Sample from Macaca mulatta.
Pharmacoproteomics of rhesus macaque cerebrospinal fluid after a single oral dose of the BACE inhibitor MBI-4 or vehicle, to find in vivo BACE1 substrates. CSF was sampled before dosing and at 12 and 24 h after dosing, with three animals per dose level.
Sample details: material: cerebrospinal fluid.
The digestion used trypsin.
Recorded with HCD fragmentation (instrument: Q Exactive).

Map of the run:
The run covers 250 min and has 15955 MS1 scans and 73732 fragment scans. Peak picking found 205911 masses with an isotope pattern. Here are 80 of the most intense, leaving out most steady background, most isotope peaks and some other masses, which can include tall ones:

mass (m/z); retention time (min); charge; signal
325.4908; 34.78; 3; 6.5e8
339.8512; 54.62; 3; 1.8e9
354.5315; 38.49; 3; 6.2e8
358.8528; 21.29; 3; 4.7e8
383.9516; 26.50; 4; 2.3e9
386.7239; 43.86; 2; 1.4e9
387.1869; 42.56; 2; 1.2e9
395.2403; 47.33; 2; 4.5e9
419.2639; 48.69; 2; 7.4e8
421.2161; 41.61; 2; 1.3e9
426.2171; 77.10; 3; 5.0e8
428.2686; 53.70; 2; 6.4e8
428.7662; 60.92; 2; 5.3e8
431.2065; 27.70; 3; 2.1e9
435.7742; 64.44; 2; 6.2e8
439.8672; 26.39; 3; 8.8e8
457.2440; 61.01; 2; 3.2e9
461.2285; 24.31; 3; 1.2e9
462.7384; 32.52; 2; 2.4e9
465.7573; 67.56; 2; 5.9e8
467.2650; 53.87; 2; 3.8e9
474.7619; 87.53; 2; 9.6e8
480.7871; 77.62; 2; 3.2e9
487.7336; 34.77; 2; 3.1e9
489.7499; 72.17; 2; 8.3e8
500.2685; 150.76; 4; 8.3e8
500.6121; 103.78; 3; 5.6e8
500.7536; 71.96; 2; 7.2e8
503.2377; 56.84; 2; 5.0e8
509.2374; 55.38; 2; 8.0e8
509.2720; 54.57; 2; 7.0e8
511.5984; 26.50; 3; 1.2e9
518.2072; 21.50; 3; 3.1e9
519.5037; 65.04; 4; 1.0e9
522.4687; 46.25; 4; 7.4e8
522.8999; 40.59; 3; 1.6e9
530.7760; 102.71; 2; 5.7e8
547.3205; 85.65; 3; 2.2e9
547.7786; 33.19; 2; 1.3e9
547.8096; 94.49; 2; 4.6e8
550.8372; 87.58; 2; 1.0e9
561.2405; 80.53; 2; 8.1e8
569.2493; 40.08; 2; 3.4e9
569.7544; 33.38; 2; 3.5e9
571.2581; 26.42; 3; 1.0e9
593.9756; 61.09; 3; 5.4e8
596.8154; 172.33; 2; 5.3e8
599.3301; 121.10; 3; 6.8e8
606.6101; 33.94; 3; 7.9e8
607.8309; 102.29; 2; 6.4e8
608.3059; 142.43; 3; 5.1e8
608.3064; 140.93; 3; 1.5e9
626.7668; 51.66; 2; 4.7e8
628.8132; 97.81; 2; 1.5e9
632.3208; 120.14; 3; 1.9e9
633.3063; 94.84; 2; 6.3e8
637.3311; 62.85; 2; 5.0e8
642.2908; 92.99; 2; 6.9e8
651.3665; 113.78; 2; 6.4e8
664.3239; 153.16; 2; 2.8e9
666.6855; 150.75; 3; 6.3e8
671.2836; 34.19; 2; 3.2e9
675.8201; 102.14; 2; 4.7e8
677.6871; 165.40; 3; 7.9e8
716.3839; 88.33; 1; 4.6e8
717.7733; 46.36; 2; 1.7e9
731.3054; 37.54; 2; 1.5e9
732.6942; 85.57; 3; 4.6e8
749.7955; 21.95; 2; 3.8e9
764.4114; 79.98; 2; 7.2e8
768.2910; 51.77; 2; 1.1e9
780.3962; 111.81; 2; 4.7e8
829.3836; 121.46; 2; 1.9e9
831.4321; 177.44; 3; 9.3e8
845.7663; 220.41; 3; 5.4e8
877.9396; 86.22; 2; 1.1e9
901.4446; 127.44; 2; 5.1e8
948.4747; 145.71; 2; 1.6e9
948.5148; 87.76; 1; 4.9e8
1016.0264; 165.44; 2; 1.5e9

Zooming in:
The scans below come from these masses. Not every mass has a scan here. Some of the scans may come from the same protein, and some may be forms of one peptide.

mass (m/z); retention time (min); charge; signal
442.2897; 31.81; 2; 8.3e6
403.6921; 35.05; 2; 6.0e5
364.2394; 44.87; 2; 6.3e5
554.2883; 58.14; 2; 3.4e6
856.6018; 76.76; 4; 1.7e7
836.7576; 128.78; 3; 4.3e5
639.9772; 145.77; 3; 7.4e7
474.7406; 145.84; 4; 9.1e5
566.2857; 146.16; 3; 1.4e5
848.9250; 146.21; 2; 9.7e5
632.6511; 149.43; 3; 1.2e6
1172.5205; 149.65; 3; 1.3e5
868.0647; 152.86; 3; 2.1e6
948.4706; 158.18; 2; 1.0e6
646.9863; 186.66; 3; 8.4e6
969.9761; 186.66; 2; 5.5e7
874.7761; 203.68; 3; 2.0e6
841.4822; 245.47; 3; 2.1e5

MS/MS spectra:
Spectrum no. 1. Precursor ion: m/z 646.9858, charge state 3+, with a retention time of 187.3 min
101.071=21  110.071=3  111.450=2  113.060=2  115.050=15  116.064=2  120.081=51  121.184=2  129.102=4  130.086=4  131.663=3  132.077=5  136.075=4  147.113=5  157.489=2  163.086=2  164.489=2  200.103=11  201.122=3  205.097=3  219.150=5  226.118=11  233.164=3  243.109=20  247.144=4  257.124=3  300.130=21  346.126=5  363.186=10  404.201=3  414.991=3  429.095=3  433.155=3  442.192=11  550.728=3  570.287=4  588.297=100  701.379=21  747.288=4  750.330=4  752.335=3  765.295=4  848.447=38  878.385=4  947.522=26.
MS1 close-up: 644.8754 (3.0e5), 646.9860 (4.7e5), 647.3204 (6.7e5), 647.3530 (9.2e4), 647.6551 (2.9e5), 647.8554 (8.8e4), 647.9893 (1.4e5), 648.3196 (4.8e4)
Top hit: [Carbamyl]-AQGFTEDSIVFLPQTDK, 85%; alternatively something else, 15%
Fragment assignments: 101.071: imm. Q, 115.050: b1+, 120.081: imm. F, 129.102: y1-H2O+, 130.086: y1-NH3+, 147.113: y1+, 201.122: internal SI, 205.097: internal GF, 219.150: internal VF-CO, 226.118: internal PQ, 243.109: b2+, 247.144: internal VF, 300.130: b3+, 346.126: internal TED, 363.186: y3+, 433.155: internal TEDS, 442.192: internal PQTD, 570.287: y5-H2O+, 588.297: y5+, 701.379: y6+, 848.447: y7+, 947.522: y8+

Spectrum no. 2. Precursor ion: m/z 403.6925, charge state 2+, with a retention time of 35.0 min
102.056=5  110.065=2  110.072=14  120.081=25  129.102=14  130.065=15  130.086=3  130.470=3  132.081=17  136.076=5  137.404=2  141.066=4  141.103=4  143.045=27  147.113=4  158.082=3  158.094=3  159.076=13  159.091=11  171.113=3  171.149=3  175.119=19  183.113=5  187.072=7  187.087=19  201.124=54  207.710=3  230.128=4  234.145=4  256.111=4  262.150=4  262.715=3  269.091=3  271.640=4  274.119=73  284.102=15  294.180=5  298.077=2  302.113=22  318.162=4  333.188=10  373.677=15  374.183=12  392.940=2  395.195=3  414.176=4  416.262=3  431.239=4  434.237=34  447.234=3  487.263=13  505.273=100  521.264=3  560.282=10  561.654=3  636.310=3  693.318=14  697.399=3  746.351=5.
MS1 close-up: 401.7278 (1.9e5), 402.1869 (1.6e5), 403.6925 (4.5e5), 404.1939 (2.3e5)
Top hit: DWATASR, 98%
Fragment assignments: 141.066: internal AS-H2O, 158.094: y1-NH3+, 159.076: internal AS, 159.091: imm. W, 175.119: y1+, 262.150: y2+, 274.119: a2+, 284.102: b2-H2O+, 302.113: b2+, 333.188: y3+, 434.237: y4+, 487.263: y5-H2O+, 505.273: y5+

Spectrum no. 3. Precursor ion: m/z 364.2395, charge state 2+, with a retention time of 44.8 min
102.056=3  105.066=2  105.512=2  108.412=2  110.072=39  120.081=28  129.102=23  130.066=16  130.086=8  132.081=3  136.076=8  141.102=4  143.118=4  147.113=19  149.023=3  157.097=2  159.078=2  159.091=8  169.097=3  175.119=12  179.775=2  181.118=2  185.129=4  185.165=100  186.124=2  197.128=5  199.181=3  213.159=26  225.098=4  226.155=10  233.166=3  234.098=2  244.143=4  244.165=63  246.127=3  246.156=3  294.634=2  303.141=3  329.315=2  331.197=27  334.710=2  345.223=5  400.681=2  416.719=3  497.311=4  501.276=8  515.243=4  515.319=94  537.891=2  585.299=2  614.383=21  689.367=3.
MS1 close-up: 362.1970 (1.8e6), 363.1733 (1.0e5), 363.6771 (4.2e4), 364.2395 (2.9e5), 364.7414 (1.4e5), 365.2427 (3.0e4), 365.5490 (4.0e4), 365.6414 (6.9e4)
Top hit: LVALSPK, 95%
Fragment assignments: 129.102: y1-H2O+, 130.086: y1-NH3+, 147.113: y1+, 185.129: internal AL, 185.165: a2+, 213.159: b2+, 226.155: y2-H2O+, 244.165: y2+, 331.197: y3+, 497.311: y5-H2O+, 515.319: y5+, 614.383: y6+

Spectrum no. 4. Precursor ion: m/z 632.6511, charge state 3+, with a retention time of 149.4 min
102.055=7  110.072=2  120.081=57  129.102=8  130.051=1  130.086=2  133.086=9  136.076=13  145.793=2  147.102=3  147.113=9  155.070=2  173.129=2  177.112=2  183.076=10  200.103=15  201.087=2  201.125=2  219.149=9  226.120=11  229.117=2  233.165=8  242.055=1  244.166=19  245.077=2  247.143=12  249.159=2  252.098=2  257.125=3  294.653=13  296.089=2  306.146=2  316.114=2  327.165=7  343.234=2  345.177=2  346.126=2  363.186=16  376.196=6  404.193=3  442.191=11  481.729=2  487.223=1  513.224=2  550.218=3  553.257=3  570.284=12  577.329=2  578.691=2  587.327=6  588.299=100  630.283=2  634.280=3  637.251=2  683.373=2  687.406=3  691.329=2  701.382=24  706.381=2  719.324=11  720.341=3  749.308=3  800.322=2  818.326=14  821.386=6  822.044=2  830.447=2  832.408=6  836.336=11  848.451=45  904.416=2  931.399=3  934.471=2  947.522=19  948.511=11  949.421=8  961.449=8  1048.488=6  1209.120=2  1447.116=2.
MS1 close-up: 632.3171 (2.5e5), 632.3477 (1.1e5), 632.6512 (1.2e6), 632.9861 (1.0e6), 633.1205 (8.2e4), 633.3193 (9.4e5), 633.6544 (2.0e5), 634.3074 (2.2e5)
Against scan 1, this peptide measures about 43.00 Da lighter. Shared peaks include that scan's y1+, y3+, y5+, y6+, y7+ and y8+. Shifted by that mass: that scan's b2+ to 200.103, b3+ to 257.125.
Top hit: AQGFTEDSIVFLPQTDK, 99%
Fragment assignments: 102.055: imm. E, 120.081: imm. F, 129.102: y1-H2O+, 130.086: y1-NH3+, 147.113: y1+, 173.129: internal SI-CO, 183.076: b2-NH3+, 200.103: b2+, 201.125: internal SI, 219.149: internal VF-CO, 226.120: internal PQ, 245.077: internal ED, 247.143: internal VF, 257.125: b3+, 294.653: y5++, 306.146: internal GFT, 327.165: internal PQT, 345.177: y3-H2O+, 346.126: internal TED, 363.186: y3+, 376.196: a4+, 404.193: b4+, 442.191: internal PQTD, 487.223: b5-H2O+, 570.284: y5-H2O+, 588.299: y5+, 634.280: b6+, 683.373: y6-H2O+, 701.382: y6+, 749.308: b7+, 818.326: b8-H2O+, 830.447: y7-H2O+, 836.336: b8+, 848.451: y7+, 947.522: y8+, 949.421: b9+, 1048.488: b10+

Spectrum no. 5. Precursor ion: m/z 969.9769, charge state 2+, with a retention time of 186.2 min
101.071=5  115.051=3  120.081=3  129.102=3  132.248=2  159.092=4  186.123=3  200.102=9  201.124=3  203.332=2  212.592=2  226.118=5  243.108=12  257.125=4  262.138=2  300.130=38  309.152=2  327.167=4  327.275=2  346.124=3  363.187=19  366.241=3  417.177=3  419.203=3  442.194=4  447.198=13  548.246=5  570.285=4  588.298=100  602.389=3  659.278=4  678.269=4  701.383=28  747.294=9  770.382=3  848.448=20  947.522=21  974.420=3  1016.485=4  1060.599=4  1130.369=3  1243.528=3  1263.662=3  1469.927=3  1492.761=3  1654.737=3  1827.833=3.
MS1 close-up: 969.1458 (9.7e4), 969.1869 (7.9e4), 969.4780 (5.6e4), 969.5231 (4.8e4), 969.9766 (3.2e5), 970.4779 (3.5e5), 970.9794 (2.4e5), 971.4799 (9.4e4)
The same neutral mass as scan 1, in a different charge state. Shared peaks include that scan's b1+, b2+, b3+, y3+, y5+, y6+, y7+ and y8+.
Top hit: [Carbamyl]-AQGFTEDSIVFLPQTDK, 90%
Fragment assignments: 101.071: imm. Q, 115.051: b1+, 120.081: imm. F, 129.102: y1-H2O+, 201.124: internal SI, 226.118: internal PQ, 243.108: b2+, 262.138: y2+, 300.130: b3+, 327.167: internal PQT, 346.124: internal TED, 363.187: y3+, 419.203: a4+, 442.194: internal PQTD, 447.198: b4+, 548.246: b5+, 570.285: y5-H2O+, 588.298: y5+, 659.278: b6-H2O+, 701.383: y6+, 848.448: y7+, 947.522: y8+, 974.420: b9-H2O+, 1060.599: y9+, 1492.761: y13+

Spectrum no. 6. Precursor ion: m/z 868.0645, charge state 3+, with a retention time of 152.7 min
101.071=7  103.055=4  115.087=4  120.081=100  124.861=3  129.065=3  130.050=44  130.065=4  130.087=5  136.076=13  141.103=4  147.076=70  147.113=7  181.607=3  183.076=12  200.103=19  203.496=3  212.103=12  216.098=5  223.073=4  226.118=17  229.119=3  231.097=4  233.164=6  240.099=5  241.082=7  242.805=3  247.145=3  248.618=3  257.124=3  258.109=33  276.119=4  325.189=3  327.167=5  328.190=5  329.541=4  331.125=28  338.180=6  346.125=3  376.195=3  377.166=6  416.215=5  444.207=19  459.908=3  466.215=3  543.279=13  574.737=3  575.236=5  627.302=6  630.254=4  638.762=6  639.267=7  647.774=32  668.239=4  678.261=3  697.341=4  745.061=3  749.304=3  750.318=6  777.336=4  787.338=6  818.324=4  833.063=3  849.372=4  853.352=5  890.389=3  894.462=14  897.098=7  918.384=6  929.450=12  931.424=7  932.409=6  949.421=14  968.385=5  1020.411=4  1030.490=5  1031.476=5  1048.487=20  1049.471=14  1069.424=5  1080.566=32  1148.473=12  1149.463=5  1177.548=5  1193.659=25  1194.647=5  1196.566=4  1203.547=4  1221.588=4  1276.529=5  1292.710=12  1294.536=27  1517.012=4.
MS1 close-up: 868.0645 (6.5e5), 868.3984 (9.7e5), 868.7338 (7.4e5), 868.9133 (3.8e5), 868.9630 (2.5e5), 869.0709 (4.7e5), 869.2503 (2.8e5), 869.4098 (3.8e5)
Against scan 4, this peptide measures about 706.24 Da heavier. The peaks in common include scan 4's b2+, b3+, b7+, b9+ and b10+. Moved by the same mass, divided by the ion's charge: scan 4's y1+ to 853.352 (y6+ here), y3+ to 1069.424 (y8+ here), y5+ to 1294.536 (y10+ here), y5++ to 647.774 (y10++ here).
Top hit: AQGFTEDSIVFLPQTDK[Carbamidomethyl]C[Carbamidomethyl]MTEQ, 75%; alternatively something else, 25%
Fragment assignments: 101.071: imm. Q, 120.081: imm. F, 129.065: y1-H2O+, 130.050: y1-NH3+, 147.076: y1+, 183.076: b2-NH3+, 200.103: b2+, 226.118: internal PQ, 231.097: internal TE, 240.099: b3-NH3+, 247.145: internal VF, 257.124: b3+, 258.109: y2-H2O+, 276.119: y2+, 327.167: internal PQT, 346.125: internal TED, 377.166: y3+, 638.762: y10-H2O++, 639.267: y10-NH3++, 647.774: y10++, 668.239: y5+, 749.304: b7+, 787.338: internal PQTDK[Carbamidomethyl]C[Carbamidomethyl], 818.324: b8-H2O+, 853.352: y6+, 931.424: b9-H2O+, 932.409: b9-NH3+, 949.421: b9+, 968.385: y7+, 1030.490: b10-H2O+, 1031.476: b10-NH3+, 1048.487: b10+, 1049.471: y17++, 1069.424: y8+, 1177.548: b11-H2O+, 1276.529: y10-H2O+, 1294.536: y10+

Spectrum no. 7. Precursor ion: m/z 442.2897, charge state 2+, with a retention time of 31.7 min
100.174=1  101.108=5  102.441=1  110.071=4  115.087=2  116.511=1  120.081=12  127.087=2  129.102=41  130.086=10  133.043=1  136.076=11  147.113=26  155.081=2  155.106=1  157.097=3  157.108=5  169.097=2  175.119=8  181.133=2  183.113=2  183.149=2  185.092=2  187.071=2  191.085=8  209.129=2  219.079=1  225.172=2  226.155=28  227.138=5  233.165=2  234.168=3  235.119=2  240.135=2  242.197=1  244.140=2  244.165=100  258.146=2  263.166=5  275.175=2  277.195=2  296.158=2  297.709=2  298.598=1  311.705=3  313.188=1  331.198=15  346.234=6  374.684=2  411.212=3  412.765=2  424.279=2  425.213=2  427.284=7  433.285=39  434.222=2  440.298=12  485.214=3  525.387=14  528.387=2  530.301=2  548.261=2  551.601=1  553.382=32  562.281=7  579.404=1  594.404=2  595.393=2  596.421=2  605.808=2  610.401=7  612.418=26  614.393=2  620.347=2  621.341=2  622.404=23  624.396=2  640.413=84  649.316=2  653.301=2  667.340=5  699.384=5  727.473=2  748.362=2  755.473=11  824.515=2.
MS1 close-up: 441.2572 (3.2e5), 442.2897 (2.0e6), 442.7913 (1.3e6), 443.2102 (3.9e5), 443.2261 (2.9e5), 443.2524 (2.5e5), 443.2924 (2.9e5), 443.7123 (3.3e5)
Against scan 3, this peptide measures about 156.10 Da heavier. Recurring here: that scan's y1+, y2+, y3+ and y6+.
Top hit: RLVALSPK, 99%
Fragment assignments: 101.108: imm. K, 129.102: y1-H2O+, 130.086: y1-NH3+, 147.113: y1+, 157.097: internal SP-CO, 185.092: internal SP, 226.155: y2-H2O+, 227.138: y2-NH3+, 242.197: a2+, 244.165: y2+, 277.195: b5++, 311.705: b6-H2O++, 313.188: y3-H2O+, 331.198: y3+, 433.285: parent-H2O++, 440.298: b4+, 525.387: a5+, 553.382: b5+, 612.418: a6+, 614.393: y6+, 622.404: b6-H2O+, 640.413: b6+, 727.473: y7+

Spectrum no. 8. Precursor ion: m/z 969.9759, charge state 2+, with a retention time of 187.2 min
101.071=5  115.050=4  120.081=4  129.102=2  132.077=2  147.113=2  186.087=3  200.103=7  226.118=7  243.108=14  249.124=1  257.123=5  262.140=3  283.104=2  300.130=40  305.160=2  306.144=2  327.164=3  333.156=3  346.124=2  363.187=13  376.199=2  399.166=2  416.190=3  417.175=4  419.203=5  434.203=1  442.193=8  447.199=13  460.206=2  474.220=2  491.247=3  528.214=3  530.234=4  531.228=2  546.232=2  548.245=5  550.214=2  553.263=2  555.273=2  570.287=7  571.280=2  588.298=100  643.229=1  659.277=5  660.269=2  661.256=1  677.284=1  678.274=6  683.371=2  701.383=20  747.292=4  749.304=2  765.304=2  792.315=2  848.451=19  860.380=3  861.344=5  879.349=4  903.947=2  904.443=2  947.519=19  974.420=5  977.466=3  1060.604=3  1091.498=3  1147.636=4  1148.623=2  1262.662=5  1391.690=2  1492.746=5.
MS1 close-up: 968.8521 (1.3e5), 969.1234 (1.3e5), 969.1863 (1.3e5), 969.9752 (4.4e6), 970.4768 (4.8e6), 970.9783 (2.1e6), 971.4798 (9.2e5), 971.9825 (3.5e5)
Same neutral mass as scan 1, in a different charge state and at about the same time. Shared peaks include that scan's b2+, b3+, y1+, y3+, y5+, y6+, y7+ and y8+.
Top hit: [Carbamyl]-AQGFTEDSIVFLPQTDK, 90%
Fragment assignments: 101.071: imm. Q, 115.050: b1+, 120.081: imm. F, 129.102: y1-H2O+, 147.113: y1+, 186.087: internal QG, 226.118: internal PQ, 243.108: b2+, 249.124: internal FT, 262.140: y2+, 283.104: b3-NH3+, 300.130: b3+, 306.144: internal GFT, 327.164: internal PQT, 333.156: internal QGF, 346.124: internal TED, 363.187: y3+, 419.203: a4+, 434.203: internal QGFT, 442.193: internal PQTD, 447.199: b4+, 474.220: y4-NH3+, 491.247: y4+, 530.234: b5-H2O+, 548.245: b5+, 570.287: y5-H2O+, 588.298: y5+, 659.277: b6-H2O+, 677.284: b6+, 683.371: y6-H2O+, 701.383: y6+, 792.315: b7+, 848.451: y7+, 861.344: b8-H2O+, 879.349: b8+, 903.947: y16-H2O++, 904.443: y16-NH3++, 947.519: y8+, 974.420: b9-H2O+, 1060.604: y9+, 1091.498: b10+, 1147.636: y10+, 1262.662: y11+, 1492.746: y13+

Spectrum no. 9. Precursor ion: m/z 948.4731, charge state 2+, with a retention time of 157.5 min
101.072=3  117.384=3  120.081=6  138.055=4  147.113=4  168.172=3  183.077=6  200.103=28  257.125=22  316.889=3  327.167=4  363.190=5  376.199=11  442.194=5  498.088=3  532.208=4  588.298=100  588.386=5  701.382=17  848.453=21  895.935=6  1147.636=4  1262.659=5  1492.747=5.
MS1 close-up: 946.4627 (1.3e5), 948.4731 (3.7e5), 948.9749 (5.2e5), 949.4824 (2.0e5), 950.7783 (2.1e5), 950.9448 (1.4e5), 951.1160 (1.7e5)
The same neutral mass as scan 4, at another charge, but 8 min later. Recurring here: scan 4's b2+, b3+, y1+, y3+, y5+, y6+ and y7+.
Top hit: AQGFTEDSIVFLPQTDK, 99%
Fragment assignments: 101.072: imm. Q, 120.081: imm. F, 147.113: y1+, 183.077: b2-NH3+, 200.103: b2+, 257.125: b3+, 327.167: internal PQT, 363.190: y3+, 442.194: internal PQTD, 588.298: y5+, 701.382: y6+, 848.453: y7+, 1147.636: y10+, 1262.659: y11+, 1492.747: y13+

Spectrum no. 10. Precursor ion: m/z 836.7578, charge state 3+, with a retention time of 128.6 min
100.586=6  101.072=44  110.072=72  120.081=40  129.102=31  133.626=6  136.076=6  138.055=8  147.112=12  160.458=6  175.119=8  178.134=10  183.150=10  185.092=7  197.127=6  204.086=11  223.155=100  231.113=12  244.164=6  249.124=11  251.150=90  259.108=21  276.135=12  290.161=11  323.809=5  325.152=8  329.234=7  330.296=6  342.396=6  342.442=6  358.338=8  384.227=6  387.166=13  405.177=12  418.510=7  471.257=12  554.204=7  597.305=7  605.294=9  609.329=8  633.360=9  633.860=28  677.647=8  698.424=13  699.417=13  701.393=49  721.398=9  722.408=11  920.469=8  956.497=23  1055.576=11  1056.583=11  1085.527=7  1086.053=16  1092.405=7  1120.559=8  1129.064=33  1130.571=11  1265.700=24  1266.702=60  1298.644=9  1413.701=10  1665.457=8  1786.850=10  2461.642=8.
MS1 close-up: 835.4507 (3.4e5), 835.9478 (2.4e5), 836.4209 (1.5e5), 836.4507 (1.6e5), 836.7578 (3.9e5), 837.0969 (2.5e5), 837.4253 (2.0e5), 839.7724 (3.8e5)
Top hit: unidentified

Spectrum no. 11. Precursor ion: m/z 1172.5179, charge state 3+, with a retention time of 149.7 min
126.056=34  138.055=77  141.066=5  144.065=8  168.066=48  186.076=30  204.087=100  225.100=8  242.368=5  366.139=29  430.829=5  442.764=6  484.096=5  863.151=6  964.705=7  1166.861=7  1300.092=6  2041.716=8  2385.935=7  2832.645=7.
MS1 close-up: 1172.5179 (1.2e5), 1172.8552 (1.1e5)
Top hit: no peptide assigned

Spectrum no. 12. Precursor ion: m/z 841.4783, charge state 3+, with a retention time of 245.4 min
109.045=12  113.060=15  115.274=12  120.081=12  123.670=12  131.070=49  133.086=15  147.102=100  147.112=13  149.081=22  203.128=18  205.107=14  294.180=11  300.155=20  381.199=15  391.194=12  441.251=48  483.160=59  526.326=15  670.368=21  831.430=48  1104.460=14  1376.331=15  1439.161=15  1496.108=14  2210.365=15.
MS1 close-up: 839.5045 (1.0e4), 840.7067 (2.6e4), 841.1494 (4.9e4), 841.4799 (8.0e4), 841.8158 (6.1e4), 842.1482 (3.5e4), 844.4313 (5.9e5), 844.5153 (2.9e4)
Top hit: IADLLSGLDSPAILVLVNYIFFK selected as M+1, 85%; alternatively something else, 15%
Fragment assignments: 120.081: imm. F, 147.112: y1+, 294.180: y2+, 300.155: b3+, 391.194: internal NYI, 441.251: y3+, 526.326: b5+, 670.368: b7+, 831.430: y6+

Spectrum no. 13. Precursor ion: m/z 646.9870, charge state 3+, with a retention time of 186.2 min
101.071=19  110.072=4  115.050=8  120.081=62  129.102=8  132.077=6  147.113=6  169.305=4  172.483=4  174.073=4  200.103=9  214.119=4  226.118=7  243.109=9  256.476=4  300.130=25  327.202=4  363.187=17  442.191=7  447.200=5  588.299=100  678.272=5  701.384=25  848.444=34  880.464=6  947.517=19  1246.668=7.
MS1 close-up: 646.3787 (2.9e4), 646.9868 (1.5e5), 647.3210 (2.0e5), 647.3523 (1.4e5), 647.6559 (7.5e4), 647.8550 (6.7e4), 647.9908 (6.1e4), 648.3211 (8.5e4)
Same neutral mass as scan 5, in a different charge state and at about the same time. Shared peaks include that scan's b2+, b3+, b4+, y3+, y5+, y6+, y7+ and y8+.
Top hit: [Carbamyl]-AQGFTEDSIVFLPQTDK, 85%; alternatively something else, 15%
Fragment assignments: 101.071: imm. Q, 115.050: b1+, 120.081: imm. F, 129.102: y1-H2O+, 147.113: y1+, 226.118: internal PQ, 243.109: b2+, 300.130: b3+, 363.187: y3+, 442.191: internal PQTD, 447.200: b4+, 588.299: y5+, 701.384: y6+, 848.444: y7+, 947.517: y8+

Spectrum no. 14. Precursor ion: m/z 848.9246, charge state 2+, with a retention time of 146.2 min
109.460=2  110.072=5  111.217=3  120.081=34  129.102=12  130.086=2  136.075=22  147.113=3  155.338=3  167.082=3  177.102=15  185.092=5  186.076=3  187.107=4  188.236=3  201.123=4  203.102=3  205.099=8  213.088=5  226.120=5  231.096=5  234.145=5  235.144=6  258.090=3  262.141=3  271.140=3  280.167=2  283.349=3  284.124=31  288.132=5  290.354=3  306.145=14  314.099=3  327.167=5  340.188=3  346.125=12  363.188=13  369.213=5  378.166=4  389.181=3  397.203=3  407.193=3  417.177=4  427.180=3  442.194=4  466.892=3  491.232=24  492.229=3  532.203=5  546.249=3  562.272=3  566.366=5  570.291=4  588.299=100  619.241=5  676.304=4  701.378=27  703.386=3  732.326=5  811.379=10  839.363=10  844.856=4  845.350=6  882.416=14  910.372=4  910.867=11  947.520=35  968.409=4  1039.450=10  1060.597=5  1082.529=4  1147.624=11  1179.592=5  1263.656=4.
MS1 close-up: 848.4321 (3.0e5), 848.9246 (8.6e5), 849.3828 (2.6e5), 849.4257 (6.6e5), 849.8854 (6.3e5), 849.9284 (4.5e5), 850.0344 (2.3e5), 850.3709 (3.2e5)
Compared with scan 4, the neutral mass is about 199.10 Da lighter. The peaks in common include scan 4's y1+, y3+, y5+, y6+ and y8+. Shifted by that mass: scan 4's b4+ to 205.099 (b2+ here).
Top hit: GFTEDSIVFLPQTDK, 99%
Fragment assignments: 120.081: imm. F, 129.102: y1-H2O+, 130.086: y1-NH3+, 147.113: y1+, 177.102: a2+, 201.123: internal SI, 203.102: internal TE-CO, 205.099: b2+, 213.088: internal TE-H2O, 226.120: internal PQ, 231.096: internal TE, 262.141: y2+, 288.132: b3-H2O+, 306.145: b3+, 327.167: internal PQT, 346.125: internal TED, 363.188: y3+, 378.166: internal FTE, 417.177: b4-H2O+, 442.194: internal PQTD, 532.203: b5-H2O+, 570.291: y5-H2O+, 588.299: y5+, 619.241: b6-H2O+, 701.378: y6+, 732.326: b7-H2O+, 947.520: y8+, 1060.597: y9+, 1147.624: y10+

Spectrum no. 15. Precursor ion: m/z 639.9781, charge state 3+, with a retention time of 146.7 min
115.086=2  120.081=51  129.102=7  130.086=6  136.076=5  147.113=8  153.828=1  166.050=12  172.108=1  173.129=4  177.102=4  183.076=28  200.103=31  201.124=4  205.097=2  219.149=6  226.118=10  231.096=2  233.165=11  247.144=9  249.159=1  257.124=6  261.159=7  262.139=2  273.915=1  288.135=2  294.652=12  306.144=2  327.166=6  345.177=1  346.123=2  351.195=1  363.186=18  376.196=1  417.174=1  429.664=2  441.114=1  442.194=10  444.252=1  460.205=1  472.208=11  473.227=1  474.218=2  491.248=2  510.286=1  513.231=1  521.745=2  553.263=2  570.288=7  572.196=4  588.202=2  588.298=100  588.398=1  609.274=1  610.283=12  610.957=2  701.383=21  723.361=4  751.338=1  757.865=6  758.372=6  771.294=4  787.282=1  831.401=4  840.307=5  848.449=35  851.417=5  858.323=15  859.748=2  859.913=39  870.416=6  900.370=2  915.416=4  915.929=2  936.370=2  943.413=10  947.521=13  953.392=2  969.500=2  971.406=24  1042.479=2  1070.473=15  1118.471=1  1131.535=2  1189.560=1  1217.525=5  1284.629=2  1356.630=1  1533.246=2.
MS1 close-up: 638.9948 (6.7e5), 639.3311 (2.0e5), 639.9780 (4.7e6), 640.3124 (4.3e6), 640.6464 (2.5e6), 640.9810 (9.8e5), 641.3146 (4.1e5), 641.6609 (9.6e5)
Compared with scan 9, this peptide measures about 21.98 Da heavier. Shared peaks include scan 9's b2+, b3+, y1+, y3+, y5+, y6+ and y7+. Shifted by that mass: scan 9's y11+ to 1284.629.
Top hit: AQGFTEDSIVFLPQTDK plus a sodium ion in place of a proton (+21.982 Da), site not determined, 90%
Fragment assignments: 120.081: imm. F, 129.102: y1-H2O+, 130.086: y1-NH3+, 147.113: y1+, 172.108: a2+, 173.129: internal SI-CO, 177.102: internal GF-CO, 183.076: b2-NH3+, 200.103: b2+, 201.124: internal SI, 205.097: internal GF, 219.149: internal VF-CO, 226.118: internal PQ, 231.096: internal TE, 233.165: internal FL-CO, 247.144: internal VF, 257.124: b3+, 261.159: internal FL, 262.139: y2+, 288.135: internal GFT-H2O, 294.652: y5++, 306.144: internal GFT, 327.166: internal PQT, 345.177: y3-H2O+, 351.195: y6++, 363.186: y3+, 442.194: internal PQTD, 473.227: y4-H2O+, 474.218: y4-NH3+, 491.248: y4+, 570.288: y5-H2O+, 588.298: y5+, 701.383: y6+, 757.865: y13++, 758.372: y13++ isotope, 771.294: b7+, 831.401: y14++, 840.307: b8-H2O+, 848.449: y7+, 858.323: b8+, 859.913: y15++, 915.416: y16-NH3++, 943.413: a9+, 947.521: y8+, 953.392: b9-H2O+, 971.406: b9+, 1042.479: a10+, 1070.473: b10+, 1217.525: b11+, 1284.629: y11+

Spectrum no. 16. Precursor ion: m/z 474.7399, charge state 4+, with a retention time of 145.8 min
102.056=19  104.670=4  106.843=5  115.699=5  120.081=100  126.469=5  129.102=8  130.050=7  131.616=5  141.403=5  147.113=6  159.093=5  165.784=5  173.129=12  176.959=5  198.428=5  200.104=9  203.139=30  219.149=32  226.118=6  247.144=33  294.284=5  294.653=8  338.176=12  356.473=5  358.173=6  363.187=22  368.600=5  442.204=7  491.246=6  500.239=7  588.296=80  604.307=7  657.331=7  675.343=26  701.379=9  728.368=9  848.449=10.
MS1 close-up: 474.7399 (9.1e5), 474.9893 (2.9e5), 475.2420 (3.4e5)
The same neutral mass as scan 4, in a different charge state, but 4 min earlier. Shared peaks include that scan's b2+, y1+, y3+, y5+, y5++, y6+ and y7+.
Top hit: AQGFTEDSIVFLPQTDK, 90%
Fragment assignments: 102.056: imm. E, 120.081: imm. F, 129.102: y1-H2O+, 147.113: y1+, 200.104: b2+, 219.149: internal VF-CO, 226.118: internal PQ, 247.144: internal VF, 294.653: y5++, 363.187: y3+, 491.246: y4+, 588.296: y5+, 701.379: y6+, 848.449: y7+

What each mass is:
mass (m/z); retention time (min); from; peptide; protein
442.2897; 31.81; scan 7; RLVALSPK; SERPINA6
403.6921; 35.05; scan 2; DWATASR; SERPINA6
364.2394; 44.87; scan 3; LVALSPK; SERPINA6
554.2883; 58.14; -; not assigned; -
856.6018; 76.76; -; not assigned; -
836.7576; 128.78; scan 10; not assigned; -
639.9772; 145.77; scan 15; AQGFTEDSIVFLPQTDK, carrying a sodium ion in place of a proton (+21.982 Da) at an undetermined site; PTGDS
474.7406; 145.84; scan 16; AQGFTEDSIVFLPQTDK; PTGDS
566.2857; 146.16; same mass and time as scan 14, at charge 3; GFTEDSIVFLPQTDK; PTGDS
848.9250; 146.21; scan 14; GFTEDSIVFLPQTDK; PTGDS
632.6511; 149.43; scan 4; AQGFTEDSIVFLPQTDK; PTGDS
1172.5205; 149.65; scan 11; not assigned; -
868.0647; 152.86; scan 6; AQGFTEDSIVFLPQTDK[Carbamidomethyl]C[Carbamidomethyl]MTEQ (uncertain); PTGDS, if the peptide is right
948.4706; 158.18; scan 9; AQGFTEDSIVFLPQTDK; PTGDS
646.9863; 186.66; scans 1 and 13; [Carbamyl]-AQGFTEDSIVFLPQTDK; PTGDS
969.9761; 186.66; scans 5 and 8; [Carbamyl]-AQGFTEDSIVFLPQTDK; PTGDS
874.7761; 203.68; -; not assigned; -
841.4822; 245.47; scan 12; IADLLSGLDSPAILVLVNYIFFK selected as M+1; SERPINA6

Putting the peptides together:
- Scans 1, 4, 5, 8, 9, 13, 14, 15 and 16: 2 peptides of Prostaglandin-H2 D-isomerase (PTGDS, F7EEW0). These scans cover residues 169-185 of its 190 residues. Scan 6 may belong here too.
- Scans 2, 3, 7 and 12: 4 peptides of Corticosteroid-binding globulin (SERPINA6, F7F6V9). These scans cover residues 53-60, 162-168 and 182-204 of its 404 residues.